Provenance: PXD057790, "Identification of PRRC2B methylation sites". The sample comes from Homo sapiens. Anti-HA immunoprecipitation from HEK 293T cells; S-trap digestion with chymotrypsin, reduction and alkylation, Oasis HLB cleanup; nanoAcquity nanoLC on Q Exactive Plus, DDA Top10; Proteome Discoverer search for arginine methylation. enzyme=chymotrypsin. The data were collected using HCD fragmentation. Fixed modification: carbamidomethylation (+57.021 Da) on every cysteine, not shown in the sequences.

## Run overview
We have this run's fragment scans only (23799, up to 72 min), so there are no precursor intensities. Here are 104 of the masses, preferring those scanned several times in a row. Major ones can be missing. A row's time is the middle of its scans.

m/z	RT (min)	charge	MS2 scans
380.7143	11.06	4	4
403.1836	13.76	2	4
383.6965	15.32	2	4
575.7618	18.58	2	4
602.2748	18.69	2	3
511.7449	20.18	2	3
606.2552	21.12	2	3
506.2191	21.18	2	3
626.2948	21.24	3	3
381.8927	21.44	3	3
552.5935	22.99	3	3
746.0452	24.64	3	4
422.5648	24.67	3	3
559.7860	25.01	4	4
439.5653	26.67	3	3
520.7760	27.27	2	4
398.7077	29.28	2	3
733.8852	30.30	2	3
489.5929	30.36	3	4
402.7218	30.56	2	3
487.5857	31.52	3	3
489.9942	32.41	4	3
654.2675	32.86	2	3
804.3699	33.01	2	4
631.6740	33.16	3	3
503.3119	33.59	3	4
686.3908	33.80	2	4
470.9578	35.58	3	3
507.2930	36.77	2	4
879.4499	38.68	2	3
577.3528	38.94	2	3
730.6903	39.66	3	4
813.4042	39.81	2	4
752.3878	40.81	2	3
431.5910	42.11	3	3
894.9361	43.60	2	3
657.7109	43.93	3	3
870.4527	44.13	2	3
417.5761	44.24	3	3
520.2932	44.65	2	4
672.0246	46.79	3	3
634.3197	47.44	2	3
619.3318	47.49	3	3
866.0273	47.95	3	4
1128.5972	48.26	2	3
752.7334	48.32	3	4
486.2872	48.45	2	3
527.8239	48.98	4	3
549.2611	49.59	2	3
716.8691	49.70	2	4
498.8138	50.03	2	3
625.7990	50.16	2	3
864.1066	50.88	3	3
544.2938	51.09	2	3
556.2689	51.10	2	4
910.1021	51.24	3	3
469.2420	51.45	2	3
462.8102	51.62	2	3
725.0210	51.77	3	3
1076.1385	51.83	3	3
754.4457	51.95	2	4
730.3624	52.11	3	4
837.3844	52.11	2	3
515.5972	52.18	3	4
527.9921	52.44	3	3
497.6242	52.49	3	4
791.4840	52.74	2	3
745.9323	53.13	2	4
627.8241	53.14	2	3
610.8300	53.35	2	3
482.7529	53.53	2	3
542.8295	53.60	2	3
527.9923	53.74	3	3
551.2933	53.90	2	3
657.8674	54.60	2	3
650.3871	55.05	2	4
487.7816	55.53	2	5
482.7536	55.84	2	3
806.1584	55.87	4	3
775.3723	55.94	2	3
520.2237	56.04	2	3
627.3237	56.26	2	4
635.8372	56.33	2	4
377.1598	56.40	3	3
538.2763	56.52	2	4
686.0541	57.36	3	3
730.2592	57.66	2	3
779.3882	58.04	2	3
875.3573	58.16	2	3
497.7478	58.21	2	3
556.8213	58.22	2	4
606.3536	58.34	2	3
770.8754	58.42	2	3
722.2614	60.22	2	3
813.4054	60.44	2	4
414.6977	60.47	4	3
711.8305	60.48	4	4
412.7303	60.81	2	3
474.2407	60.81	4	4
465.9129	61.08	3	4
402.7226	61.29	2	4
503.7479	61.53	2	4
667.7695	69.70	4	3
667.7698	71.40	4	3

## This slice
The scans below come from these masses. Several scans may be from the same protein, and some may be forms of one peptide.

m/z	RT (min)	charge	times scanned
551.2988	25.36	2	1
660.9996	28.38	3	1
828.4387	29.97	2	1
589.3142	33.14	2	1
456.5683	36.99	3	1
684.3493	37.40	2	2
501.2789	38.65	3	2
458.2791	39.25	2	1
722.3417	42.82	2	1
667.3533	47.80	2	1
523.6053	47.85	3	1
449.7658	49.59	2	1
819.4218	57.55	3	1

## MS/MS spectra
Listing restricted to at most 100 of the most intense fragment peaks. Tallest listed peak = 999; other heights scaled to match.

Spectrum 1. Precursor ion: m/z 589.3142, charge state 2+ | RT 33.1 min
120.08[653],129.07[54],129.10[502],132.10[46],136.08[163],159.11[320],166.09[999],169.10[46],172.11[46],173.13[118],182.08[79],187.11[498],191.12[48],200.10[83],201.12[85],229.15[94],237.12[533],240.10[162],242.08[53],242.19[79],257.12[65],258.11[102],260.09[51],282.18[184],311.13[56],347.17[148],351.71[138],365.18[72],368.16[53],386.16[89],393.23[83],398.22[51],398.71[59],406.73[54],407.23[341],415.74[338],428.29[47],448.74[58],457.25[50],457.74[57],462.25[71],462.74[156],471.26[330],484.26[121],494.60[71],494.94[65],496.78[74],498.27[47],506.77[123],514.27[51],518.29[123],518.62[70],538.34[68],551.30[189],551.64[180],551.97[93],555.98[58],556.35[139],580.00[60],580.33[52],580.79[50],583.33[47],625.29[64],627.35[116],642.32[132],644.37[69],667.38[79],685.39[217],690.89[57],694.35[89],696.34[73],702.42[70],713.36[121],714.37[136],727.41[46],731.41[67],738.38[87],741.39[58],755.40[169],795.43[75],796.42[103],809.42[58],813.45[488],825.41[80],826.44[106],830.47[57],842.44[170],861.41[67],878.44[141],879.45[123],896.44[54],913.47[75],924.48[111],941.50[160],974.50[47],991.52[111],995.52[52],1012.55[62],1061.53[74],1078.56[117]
Interpreted peaks: 166.09 = y1, 237.12 = y2, 365.18 = y3, 878.44 = y7, 991.52 = y8, 1078.56 = y9, 187.11 = b2, 428.29 = b4, 556.35 = b5, 685.39 = b6, 813.45 = b7, 407.23 = b7²⁺, 941.50 = b8, 471.26 = b8²⁺, 1012.55 = b9, 506.77 = b9²⁺, 347.17 = y3-H2O, 861.41 = y7-NH3, 974.50 = y8-NH3, 1061.53 = y9-NH3, 169.10 = b2-H2O, 282.18 = b3-H2O, 538.34 = b5-H2O, 667.38 = b6-H2O, 795.43 = b7-H2O, 796.42 = b7-NH3, 398.22 = b7-H2O²⁺, 398.71 = b7-NH3²⁺, 924.48 = b8-NH3, 462.25 = b8-H2O²⁺, 462.74 = b8-NH3²⁺, 995.52 = b9-NH3, 159.11 = a2, 172.11 = int. QA-CO, 173.13 = int. SL-CO, 200.10 = int. QA, 201.12 = int. SL, 240.10 = int. QE-H2O, 242.19 = int. LK, 257.12 = int. QQ, 258.11 = int. QE, 368.16 = int. QEQ-H2O, 386.16 = int. QEQ, 120.08 = imm F
Best hit: VSLKQEQQAF (very high)
Source protein: Cytoskeleton-associated protein 4 (CKAP4, Q07065)

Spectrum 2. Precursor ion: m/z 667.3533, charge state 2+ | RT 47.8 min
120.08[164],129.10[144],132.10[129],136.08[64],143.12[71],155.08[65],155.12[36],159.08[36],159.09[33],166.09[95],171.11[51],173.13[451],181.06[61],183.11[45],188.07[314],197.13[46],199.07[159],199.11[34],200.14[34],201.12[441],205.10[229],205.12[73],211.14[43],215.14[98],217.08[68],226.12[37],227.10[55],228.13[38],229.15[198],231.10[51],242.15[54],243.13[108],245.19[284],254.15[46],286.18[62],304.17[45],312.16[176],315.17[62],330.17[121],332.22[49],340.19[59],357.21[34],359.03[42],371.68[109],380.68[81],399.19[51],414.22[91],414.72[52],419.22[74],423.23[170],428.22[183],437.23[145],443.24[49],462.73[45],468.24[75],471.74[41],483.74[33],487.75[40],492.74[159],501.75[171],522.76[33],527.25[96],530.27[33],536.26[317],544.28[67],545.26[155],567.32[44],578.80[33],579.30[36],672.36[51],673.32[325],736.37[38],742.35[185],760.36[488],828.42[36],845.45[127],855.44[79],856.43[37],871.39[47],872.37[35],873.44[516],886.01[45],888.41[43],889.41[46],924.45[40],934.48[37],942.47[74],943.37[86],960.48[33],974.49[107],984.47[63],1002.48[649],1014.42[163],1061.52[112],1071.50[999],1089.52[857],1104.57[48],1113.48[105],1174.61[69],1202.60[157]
Interpreted peaks: 132.10 = y1, 245.19 = y2, 332.22 = y3, 159.08 = b2, 315.17 = b3, 443.24 = b4, 544.28 = b5, 673.32 = b6, 760.36 = b7, 380.68 = b7²⁺, 873.44 = b8, 437.23 = b8²⁺, 1002.48 = b9, 501.75 = b9²⁺, 1089.52 = b10, 545.26 = b10²⁺, 1202.60 = b11, 527.25 = b5-NH3, 742.35 = b7-H2O, 371.68 = b7-H2O²⁺, 428.22 = b8-H2O²⁺, 984.47 = b9-H2O, 492.74 = b9-H2O²⁺, 1071.50 = b10-H2O, 536.26 = b10-H2O²⁺, 845.45 = a8, 974.49 = a9, 1061.52 = a10, 1174.61 = a11, 173.13 = int. SL-CO, 183.11 = int. SL-H2O, 199.07 = int. ES-H2O, 201.12 = int. SL, 215.14 = int. LE-CO, 217.08 = int. ES, 231.10 = int. TE, 243.13 = int. LE, 312.16 = int. ESL-H2O, 330.17 = int. ESL
Best hit: SARQTESLESLL (very high)
Source protein: Cytoskeleton-associated protein 4 (CKAP4, Q07065)

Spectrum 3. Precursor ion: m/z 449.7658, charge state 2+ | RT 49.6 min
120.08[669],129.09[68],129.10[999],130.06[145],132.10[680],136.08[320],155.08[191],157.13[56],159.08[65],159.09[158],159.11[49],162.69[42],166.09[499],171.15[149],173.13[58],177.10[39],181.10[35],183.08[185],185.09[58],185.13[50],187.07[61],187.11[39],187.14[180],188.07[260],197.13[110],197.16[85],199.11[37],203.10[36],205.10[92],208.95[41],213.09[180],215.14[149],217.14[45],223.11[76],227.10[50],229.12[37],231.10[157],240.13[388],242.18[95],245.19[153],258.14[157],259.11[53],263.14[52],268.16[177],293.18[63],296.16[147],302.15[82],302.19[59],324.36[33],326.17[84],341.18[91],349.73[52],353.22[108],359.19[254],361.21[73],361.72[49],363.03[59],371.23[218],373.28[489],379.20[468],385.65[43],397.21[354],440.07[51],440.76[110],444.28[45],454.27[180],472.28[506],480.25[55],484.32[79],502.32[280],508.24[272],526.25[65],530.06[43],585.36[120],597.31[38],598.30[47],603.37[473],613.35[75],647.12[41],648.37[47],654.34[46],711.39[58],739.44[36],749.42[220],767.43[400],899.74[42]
Interpreted peaks: 132.10 = y1, 245.19 = y2, 373.28 = y3, 502.32 = y4, 603.37 = y5, 302.19 = y5²⁺, 183.08 = b2, 296.16 = b3, 397.21 = b4, 526.25 = b5, 767.43 = b7, 585.36 = y5-H2O, 293.18 = y5-H2O²⁺, 349.73 = y6-H2O²⁺, 379.20 = b4-H2O, 508.24 = b5-H2O, 749.42 = b7-H2O, 155.08 = a2, 268.16 = a3, 739.44 = a7, 440.76 = precursor-H2O²⁺, 341.18 = int. TEK-H2O, 353.22 = int. EKL-H2O, 359.19 = int. TEK, 371.23 = int. EKL, 472.28 = int. LTEK
Best hit: (-17.03)-QALTEKLL (very high)
Source protein: Cytoskeleton-associated protein 4 (CKAP4, Q07065)

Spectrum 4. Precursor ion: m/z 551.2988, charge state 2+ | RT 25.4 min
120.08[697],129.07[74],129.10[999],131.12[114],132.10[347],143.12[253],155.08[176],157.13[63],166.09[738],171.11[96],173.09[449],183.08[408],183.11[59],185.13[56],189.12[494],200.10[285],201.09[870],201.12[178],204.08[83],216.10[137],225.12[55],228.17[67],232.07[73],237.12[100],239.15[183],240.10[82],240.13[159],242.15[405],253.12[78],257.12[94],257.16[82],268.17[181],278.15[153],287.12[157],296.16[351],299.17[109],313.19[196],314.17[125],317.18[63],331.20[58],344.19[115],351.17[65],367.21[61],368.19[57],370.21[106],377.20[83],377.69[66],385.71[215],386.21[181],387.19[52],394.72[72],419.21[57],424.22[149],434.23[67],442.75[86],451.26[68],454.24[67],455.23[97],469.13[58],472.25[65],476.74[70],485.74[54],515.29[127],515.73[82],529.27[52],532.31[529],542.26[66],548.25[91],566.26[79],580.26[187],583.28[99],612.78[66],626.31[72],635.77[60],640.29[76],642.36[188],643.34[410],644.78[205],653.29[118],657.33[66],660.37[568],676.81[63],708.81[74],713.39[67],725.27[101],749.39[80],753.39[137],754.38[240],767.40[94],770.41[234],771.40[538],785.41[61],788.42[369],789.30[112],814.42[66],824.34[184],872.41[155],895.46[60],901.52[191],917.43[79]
Interpreted peaks: 132.10 = y1, 189.12 = y2, 317.18 = y3, 532.31 = y5, 660.37 = y6, 788.42 = y7, 394.72 = y7²⁺, 451.26 = y8²⁺, 201.09 = b2, 314.17 = b3, 171.11 = y2-H2O, 299.17 = y3-H2O, 386.21 = y4-H2O, 387.19 = y4-NH3, 515.29 = y5-NH3, 642.36 = y6-H2O, 643.34 = y6-NH3, 770.41 = y7-H2O, 771.40 = y7-NH3, 385.71 = y7-H2O²⁺, 442.75 = y8-NH3²⁺, 183.08 = b2-H2O, 296.16 = b3-H2O, 424.22 = b4-H2O, 767.40 = b7-H2O, 895.46 = b8-H2O, 476.74 = b9-H2O²⁺, 173.09 = a2, 157.13 = int. AL-CO, 185.13 = int. AL, 216.10 = int. SQ, 242.15 = int. LQ, 257.12 = int. QQ, 257.16 = int. QK, 313.19 = int. ALQ, 344.19 = int. QKS, 370.21 = int. LQQ, 472.25 = int. QQKS
Best hit: EALQQKSQGL (very high)
Source protein: Cytoskeleton-associated protein 4 (CKAP4, Q07065)

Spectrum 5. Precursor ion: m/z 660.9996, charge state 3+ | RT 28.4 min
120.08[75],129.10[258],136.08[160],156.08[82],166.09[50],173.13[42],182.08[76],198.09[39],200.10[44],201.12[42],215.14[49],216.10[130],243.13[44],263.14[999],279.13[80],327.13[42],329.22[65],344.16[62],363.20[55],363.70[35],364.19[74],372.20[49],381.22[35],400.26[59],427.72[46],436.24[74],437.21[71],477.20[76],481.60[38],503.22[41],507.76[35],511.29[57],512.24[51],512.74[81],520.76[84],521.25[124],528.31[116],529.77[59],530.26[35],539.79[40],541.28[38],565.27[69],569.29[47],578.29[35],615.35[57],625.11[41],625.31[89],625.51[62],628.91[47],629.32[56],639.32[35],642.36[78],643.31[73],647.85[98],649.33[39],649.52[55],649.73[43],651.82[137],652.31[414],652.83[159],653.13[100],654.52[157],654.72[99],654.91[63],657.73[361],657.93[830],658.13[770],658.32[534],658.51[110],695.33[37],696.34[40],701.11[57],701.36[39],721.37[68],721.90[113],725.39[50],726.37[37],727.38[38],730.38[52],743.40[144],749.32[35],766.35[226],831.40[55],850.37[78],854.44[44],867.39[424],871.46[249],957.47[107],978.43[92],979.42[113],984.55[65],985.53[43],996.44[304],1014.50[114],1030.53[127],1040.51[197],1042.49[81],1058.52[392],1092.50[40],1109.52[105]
Interpreted peaks: 166.09 = y1, 437.21 = y3, 565.27 = y4, 766.35 = y6, 867.39 = y7, 996.44 = y8, 1109.52 = y9, 329.22 = b3, 400.26 = b4, 528.31 = b5, 615.35 = b6, 743.40 = b7, 372.20 = b7²⁺, 871.46 = b8, 436.24 = b8²⁺, 984.55 = b9, 749.32 = y6-NH3, 850.37 = y7-NH3, 978.43 = y8-H2O, 979.42 = y8-NH3, 1092.50 = y9-NH3, 511.29 = b5-NH3, 725.39 = b7-H2O, 363.20 = b7-H2O²⁺, 854.44 = b8-NH3, 427.72 = b8-NH3²⁺, 344.16 = int. QSQ, 120.08 = imm F
Best hit: KTVAQSQQLETNSQRDF at M+1 (very high)
Source protein: Replication factor C subunit 3 (RFC3, P40938)

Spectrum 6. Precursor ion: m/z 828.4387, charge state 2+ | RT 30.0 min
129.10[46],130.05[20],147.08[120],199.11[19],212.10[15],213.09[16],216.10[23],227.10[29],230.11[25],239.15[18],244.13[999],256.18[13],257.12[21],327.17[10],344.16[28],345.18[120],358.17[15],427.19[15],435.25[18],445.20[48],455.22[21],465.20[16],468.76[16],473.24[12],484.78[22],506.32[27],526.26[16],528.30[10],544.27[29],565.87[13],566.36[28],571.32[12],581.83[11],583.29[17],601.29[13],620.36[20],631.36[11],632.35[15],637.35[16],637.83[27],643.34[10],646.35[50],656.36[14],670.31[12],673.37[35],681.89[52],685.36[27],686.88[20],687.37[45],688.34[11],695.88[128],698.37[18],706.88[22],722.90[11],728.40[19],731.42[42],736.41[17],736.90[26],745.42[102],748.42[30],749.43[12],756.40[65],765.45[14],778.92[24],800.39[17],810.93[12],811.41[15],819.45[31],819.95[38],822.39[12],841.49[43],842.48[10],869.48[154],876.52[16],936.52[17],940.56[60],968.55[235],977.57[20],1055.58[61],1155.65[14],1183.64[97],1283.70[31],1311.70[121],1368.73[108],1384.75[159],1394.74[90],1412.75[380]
Interpreted peaks: 147.08 = y1, 244.13 = y2, 345.18 = y3, 473.24 = y4, 601.29 = y5, 571.32 = b5, 685.36 = b6, 756.40 = b7, 869.48 = b8, 435.25 = b8²⁺, 968.55 = b9, 484.78 = b9²⁺, 1055.58 = b10, 1183.64 = b11, 1311.70 = b12, 656.36 = b12²⁺, 1412.75 = b13, 706.88 = b13²⁺, 130.05 = y1-NH3, 227.10 = y2-NH3, 327.17 = y3-H2O, 455.22 = y4-H2O, 583.29 = y5-H2O, 670.31 = y6-H2O, 1394.74 = b13-H2O, 698.37 = b13-NH3²⁺, 728.40 = a7, 841.49 = a8, 940.56 = a9, 1155.65 = a11, 1283.70 = a12, 1384.75 = a13, 199.11 = int. TP, 212.10 = int. QT-H2O, 216.10 = int. SQ, 230.11 = int. QT, 257.12 = int. QQ, 344.16 = int. SQQ, 358.17 = int. QQT, 445.20 = int. SQQT
Best hit: LRETANAIVSQQTPQ (very high)
Source protein: Replication factor C subunit 3 (RFC3, P40938)

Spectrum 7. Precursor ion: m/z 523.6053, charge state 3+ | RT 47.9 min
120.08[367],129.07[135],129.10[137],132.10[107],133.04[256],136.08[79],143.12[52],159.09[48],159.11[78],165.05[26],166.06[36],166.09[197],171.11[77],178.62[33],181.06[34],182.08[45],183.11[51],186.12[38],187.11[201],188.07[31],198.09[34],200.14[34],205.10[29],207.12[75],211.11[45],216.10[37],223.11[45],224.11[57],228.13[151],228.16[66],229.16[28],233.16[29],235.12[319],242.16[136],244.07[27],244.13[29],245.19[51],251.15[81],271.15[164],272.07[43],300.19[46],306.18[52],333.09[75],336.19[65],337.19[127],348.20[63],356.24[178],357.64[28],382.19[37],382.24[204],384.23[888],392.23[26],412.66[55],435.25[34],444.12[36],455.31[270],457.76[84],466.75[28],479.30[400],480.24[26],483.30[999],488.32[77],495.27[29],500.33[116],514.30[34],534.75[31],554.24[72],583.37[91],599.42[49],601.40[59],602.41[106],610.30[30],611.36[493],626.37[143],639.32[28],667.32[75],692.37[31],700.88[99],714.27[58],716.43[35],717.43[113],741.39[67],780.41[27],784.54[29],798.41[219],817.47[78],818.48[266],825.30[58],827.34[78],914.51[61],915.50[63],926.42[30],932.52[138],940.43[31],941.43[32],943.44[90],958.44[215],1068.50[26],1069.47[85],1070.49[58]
Interpreted peaks: 132.10 = y1, 245.19 = y2, 382.24 = y3, 479.30 = y4, 626.37 = y5, 741.39 = y6, 798.41 = y7, 958.44 = y8, 271.15 = b2, 384.23 = b3, 483.30 = b4, 242.16 = b4²⁺, 611.36 = b5, 306.18 = b5²⁺, 943.44 = b8, 780.41 = y7-H2O, 940.43 = y8-H2O, 1068.50 = y9-H2O, 1069.47 = y9-NH3, 534.75 = y9-H2O²⁺, 926.42 = b8-NH3, 356.24 = a3, 455.31 = a4, 583.37 = a5, 200.14 = int. NL-CO, 207.12 = int. PH-CO, 228.13 = int. NL, 235.12 = int. PH, 251.15 = int. HL, 333.09 = int. CGD, 348.20 = int. PHL, 382.19 = int. FPH, 495.27 = int. FPHL, 120.08 = imm F, 133.04 = imm C(cam), 941.43 = y8-H2O iso1
Best hit: RNLVQCGDFPHLL (very high)
Source protein: Replication factor C subunit 3 (RFC3, P40938)

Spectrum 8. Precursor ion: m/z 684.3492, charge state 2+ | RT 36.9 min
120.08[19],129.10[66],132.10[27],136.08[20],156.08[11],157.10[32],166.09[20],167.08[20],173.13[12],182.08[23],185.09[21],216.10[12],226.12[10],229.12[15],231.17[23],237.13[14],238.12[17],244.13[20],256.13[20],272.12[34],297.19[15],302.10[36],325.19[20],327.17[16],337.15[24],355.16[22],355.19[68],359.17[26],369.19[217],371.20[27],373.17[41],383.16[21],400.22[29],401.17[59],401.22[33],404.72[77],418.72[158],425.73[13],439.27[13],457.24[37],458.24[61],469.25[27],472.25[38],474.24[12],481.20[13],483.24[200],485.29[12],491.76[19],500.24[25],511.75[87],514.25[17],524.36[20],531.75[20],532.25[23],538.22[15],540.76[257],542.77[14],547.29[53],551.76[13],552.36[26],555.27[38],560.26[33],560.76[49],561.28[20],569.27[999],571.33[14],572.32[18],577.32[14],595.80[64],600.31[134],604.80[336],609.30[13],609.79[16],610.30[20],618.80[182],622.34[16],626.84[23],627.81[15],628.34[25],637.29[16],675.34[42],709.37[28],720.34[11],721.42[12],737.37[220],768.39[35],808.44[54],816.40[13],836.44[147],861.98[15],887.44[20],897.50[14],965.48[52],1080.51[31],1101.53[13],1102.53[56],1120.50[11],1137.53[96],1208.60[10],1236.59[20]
Interpreted peaks: 132.10 = y1, 231.17 = y2, 768.39 = y7, 626.84 = y11²⁺, 359.17 = b3, 600.31 = b5, 737.37 = b6, 369.19 = b6²⁺, 836.44 = b7, 418.72 = b7²⁺, 965.48 = b8, 483.24 = b8²⁺, 1080.51 = b9, 540.76 = b9²⁺, 1137.53 = b10, 569.27 = b10²⁺, 1236.59 = b11, 618.80 = b11²⁺, 514.25 = y5-H2O, 720.34 = b6-NH3, 474.24 = b8-H2O²⁺, 531.75 = b9-H2O²⁺, 1120.50 = b10-NH3, 560.26 = b10-H2O²⁺, 560.76 = b10-NH3²⁺, 609.79 = b11-H2O²⁺, 572.32 = a5, 709.37 = a6, 808.44 = a7, 1208.60 = a11, 675.34 = precursor-H2O²⁺, 129.10 = int. GV-CO, 157.10 = int. GV, 229.12 = int. VE, 237.13 = int. HV, 272.12 = int. DGV, 302.10 = int. EDG, 401.17 = int. VEDG, 481.20 = int. HVED, 532.25 = b9-H2O²⁺ iso1, 610.30 = b11-H2O²⁺ iso1
Best hit: DSRLQHVEDGVL (very high)
Source protein: Cytoskeleton-associated protein 4 (CKAP4, Q07065)

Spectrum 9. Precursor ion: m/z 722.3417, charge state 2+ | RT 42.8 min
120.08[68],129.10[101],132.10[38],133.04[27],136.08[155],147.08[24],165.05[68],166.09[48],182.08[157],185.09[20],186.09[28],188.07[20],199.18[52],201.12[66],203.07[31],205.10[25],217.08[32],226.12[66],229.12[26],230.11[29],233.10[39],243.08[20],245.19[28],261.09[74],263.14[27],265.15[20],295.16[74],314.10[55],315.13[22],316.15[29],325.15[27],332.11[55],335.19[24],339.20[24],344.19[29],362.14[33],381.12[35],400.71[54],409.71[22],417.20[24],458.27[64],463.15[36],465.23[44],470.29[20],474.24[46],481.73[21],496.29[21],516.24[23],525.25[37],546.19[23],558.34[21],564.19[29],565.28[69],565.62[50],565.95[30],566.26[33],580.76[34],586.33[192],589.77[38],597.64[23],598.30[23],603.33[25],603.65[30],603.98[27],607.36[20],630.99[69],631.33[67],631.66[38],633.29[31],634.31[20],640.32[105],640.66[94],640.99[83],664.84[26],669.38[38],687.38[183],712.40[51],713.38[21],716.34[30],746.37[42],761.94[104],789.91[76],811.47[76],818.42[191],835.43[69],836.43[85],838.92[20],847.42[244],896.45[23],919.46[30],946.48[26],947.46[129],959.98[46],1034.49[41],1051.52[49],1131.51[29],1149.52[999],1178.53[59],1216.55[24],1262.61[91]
Interpreted peaks: 182.08 = y1, 295.16 = y2, 458.27 = b4, 586.33 = b5, 687.38 = b6, 344.19 = b6²⁺, 818.42 = b7, 409.71 = b7²⁺, 947.46 = b8, 474.24 = b8²⁺, 1034.49 = b9, 1149.52 = b10, 1262.61 = b11, 335.19 = b6-H2O²⁺, 400.71 = b7-H2O²⁺, 465.23 = b8-H2O²⁺, 1131.51 = b10-H2O, 566.26 = b10-H2O²⁺, 558.34 = a5, 919.46 = a8, 201.12 = int. DI-CO, 203.07 = int. SD, 205.10 = int. TM-CO, 217.08 = int. ES, 229.12 = int. DI, 230.11 = int. QT, 233.10 = int. TM, 243.08 = int. ME-H2O, 261.09 = int. ME, 314.10 = int. ESD-H2O, 316.15 = int. SDI, 332.11 = int. ESD, 362.14 = int. TME, 463.15 = int. MESD, 136.08 = imm Y
Best hit: RSTLQTMESDIY (very high)
Source protein: Cytoskeleton-associated protein 4 (CKAP4, Q07065)

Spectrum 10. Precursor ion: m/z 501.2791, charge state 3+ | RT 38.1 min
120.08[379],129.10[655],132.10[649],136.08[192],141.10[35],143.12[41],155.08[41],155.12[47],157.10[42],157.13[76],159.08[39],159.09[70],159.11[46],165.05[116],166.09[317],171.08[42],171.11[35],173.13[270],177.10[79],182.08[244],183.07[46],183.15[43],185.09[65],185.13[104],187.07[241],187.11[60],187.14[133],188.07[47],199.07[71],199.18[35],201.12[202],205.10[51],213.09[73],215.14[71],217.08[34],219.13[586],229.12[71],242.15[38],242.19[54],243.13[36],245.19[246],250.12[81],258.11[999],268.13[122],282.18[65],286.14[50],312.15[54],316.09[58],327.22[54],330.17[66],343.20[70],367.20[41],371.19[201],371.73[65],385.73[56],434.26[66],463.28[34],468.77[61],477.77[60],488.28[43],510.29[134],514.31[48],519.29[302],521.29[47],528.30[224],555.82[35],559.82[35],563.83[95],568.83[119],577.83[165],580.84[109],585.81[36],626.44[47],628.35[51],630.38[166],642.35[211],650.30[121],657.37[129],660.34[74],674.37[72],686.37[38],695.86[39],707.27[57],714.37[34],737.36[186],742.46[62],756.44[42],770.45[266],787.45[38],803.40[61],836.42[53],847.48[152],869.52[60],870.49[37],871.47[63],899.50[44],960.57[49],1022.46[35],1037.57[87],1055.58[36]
Interpreted peaks: 132.10 = y1, 219.13 = y2, 657.37 = b6, 770.45 = b7, 385.73 = b7²⁺, 434.26 = b8²⁺, 477.77 = b9²⁺, 1055.58 = b10, 528.30 = b10²⁺, 577.83 = b11²⁺, 642.35 = b12²⁺, 201.12 = y2-H2O, 330.17 = y3-H2O, 714.37 = y7-H2O, 468.77 = b9-H2O²⁺, 1037.57 = b10-H2O, 519.29 = b10-H2O²⁺, 268.13 = int. VGE-H2O, 286.14 = int. VGE
Best hit: KRSVGELPSTVESL (very high)
Source protein: Cytoskeleton-associated protein 4 (CKAP4, Q07065)

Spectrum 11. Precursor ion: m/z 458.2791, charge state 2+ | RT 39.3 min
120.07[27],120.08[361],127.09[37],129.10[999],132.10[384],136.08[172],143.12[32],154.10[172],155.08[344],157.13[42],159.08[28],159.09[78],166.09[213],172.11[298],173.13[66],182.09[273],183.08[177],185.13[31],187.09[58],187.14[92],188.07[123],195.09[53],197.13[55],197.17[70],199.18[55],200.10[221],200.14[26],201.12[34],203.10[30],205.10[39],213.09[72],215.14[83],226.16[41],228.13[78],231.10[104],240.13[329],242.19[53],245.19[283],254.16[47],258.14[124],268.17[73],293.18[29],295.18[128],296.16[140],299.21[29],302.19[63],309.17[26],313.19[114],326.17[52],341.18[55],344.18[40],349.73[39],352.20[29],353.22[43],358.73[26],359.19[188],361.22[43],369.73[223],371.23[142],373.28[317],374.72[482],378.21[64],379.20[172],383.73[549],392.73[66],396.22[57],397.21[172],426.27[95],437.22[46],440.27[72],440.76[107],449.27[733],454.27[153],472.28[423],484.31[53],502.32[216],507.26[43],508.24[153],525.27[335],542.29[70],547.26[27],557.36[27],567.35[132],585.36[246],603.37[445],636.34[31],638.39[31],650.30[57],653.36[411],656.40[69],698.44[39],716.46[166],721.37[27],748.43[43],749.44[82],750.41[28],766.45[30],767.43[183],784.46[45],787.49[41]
Relative to scan 3, the neutral mass is about 17.03 Da heavier. Shared peaks include that scan's y1, y2, y3, y4, y5 and y5²⁺. Shifted by that mass: that scan's b2 to 200.10, b3 to 313.19, b7 to 784.46.
Interpreted peaks: 132.10 = y1, 245.19 = y2, 373.28 = y3, 502.32 = y4, 603.37 = y5, 302.19 = y5²⁺, 716.46 = y6, 358.73 = y6²⁺, 787.49 = y7, 200.10 = b2, 313.19 = b3, 784.46 = b7, 392.73 = b7²⁺, 484.31 = y4-H2O, 585.36 = y5-H2O, 293.18 = y5-H2O²⁺, 698.44 = y6-H2O, 349.73 = y6-H2O²⁺, 182.09 = b2-H2O, 183.08 = b2-NH3, 295.18 = b3-H2O, 296.16 = b3-NH3, 396.22 = b4-H2O, 397.21 = b4-NH3, 525.27 = b5-H2O, 653.36 = b6-H2O, 766.45 = b7-H2O, 767.43 = b7-NH3, 383.73 = b7-H2O²⁺, 172.11 = a2, 449.27 = precursor-H2O²⁺, 157.13 = int. AL-CO, 185.13 = int. AL, 187.14 = int. LT-CO, 197.13 = int. LT-H2O, 203.10 = int. TE-CO, 213.09 = int. TE-H2O, 215.14 = int. LT, 231.10 = int. TE, 240.13 = int. EK-H2O, 242.19 = int. KL, 258.14 = int. EK, 326.17 = int. LTE-H2O, 341.18 = int. TEK-H2O, 344.18 = int. LTE, 353.22 = int. EKL-H2O, 359.19 = int. TEK, 371.23 = int. EKL, 472.28 = int. LTEK
Best hit: QALTEKLL (very high)
Source protein: Cytoskeleton-associated protein 4 (CKAP4, Q07065)

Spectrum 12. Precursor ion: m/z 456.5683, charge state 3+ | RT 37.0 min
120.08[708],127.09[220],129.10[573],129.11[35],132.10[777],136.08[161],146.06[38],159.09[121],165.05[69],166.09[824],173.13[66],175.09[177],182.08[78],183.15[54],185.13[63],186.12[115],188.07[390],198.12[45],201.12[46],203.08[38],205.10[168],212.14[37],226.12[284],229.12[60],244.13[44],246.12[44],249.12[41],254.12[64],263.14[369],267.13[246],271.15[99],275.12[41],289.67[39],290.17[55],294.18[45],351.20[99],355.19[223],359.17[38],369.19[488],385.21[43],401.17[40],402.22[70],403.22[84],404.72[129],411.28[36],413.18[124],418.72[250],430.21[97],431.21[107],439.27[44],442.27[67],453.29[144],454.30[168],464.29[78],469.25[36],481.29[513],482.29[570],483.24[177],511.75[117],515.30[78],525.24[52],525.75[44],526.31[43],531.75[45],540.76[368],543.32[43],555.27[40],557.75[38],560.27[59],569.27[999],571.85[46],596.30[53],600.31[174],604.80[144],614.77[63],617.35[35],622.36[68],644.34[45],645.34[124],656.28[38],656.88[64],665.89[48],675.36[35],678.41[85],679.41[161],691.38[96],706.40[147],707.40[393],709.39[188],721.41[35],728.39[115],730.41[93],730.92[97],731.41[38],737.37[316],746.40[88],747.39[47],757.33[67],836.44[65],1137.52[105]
Same neutral mass as scan 8, in a different charge state and at about the same time. The peaks in common include scan 8's b6²⁺, b7, b7²⁺, b8²⁺, b9²⁺, b10, b10²⁺ and y1.
Interpreted peaks: 132.10 = y1, 403.22 = y4, 359.17 = b3, 600.31 = b5, 737.37 = b6, 369.19 = b6²⁺, 836.44 = b7, 418.72 = b7²⁺, 483.24 = b8²⁺, 540.76 = b9²⁺, 1137.52 = b10, 569.27 = b10²⁺, 385.21 = y4-H2O, 531.75 = b9-H2O²⁺, 560.27 = b10-H2O²⁺, 401.17 = int. VEDG, 129.11 = imm R
Best hit: DSRLQHVEDGVL (very high)
Source protein: Cytoskeleton-associated protein 4 (CKAP4, Q07065)

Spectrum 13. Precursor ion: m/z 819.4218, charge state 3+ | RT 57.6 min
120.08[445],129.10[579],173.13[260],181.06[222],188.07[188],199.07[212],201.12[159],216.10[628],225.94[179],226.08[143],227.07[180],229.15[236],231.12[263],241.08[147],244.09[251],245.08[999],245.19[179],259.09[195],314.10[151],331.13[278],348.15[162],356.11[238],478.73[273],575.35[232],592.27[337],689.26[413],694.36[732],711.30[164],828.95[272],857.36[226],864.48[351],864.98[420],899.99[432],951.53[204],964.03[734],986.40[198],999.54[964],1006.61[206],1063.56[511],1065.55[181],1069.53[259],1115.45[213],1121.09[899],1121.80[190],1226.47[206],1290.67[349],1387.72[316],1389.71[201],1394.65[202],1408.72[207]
Interpreted peaks: 575.35 = y5, 1065.55 = y9, 1290.67 = y11, 1387.72 = y12, 694.36 = y12²⁺, 828.95 = y14²⁺, 864.48 = y15²⁺, 899.99 = y16²⁺, 964.03 = y17²⁺, 999.54 = y18²⁺, 1063.56 = y19²⁺, 1121.09 = y20²⁺, 216.10 = b2, 331.13 = b3, 478.73 = b9²⁺, 1069.53 = b10, 201.12 = y2-H2O, 199.07 = b2-NH3, 314.10 = b3-NH3, 711.30 = b7-H2O, 244.09 = int. QD, 120.08 = imm F, 864.98 = y15²⁺ iso1
Best hit: SQDQAQAARLPPQDFLDRLSSL (very high)
Source protein: Cytoskeleton-associated protein 4 (CKAP4, Q07065)

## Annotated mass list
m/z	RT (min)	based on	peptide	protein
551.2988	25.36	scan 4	EALQQKSQGL	CKAP4
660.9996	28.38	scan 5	KTVAQSQQLETNSQRDF at M+1	RFC3
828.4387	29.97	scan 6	LRETANAIVSQQTPQ	RFC3
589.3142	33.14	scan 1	VSLKQEQQAF	CKAP4
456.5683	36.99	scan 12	DSRLQHVEDGVL	CKAP4
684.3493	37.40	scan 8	DSRLQHVEDGVL	CKAP4
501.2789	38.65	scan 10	KRSVGELPSTVESL	CKAP4
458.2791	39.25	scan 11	QALTEKLL	CKAP4
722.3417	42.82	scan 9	RSTLQTMESDIY	CKAP4
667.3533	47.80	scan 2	SARQTESLESLL	CKAP4
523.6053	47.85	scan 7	RNLVQCGDFPHLL	RFC3
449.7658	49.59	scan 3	(-17.03)-QALTEKLL	CKAP4
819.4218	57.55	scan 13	SQDQAQAARLPPQDFLDRLSSL	CKAP4

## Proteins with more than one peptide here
- Scans 1, 2, 3, 4, 8, 9, 10, 11, 12 and 13: 8 peptides of Cytoskeleton-associated protein 4 (CKAP4, Q07065). These scans cover residues 311-322, 329-338, 350-357, 400-421, 427-438, 490-503 and 515-536 of its 602 residues.
- Scans 5, 6 and 7: 3 peptides of Replication factor C subunit 3 (RFC3, P40938). These scans cover residues 27-39, 113-129 and 255-269 of its 356 residues.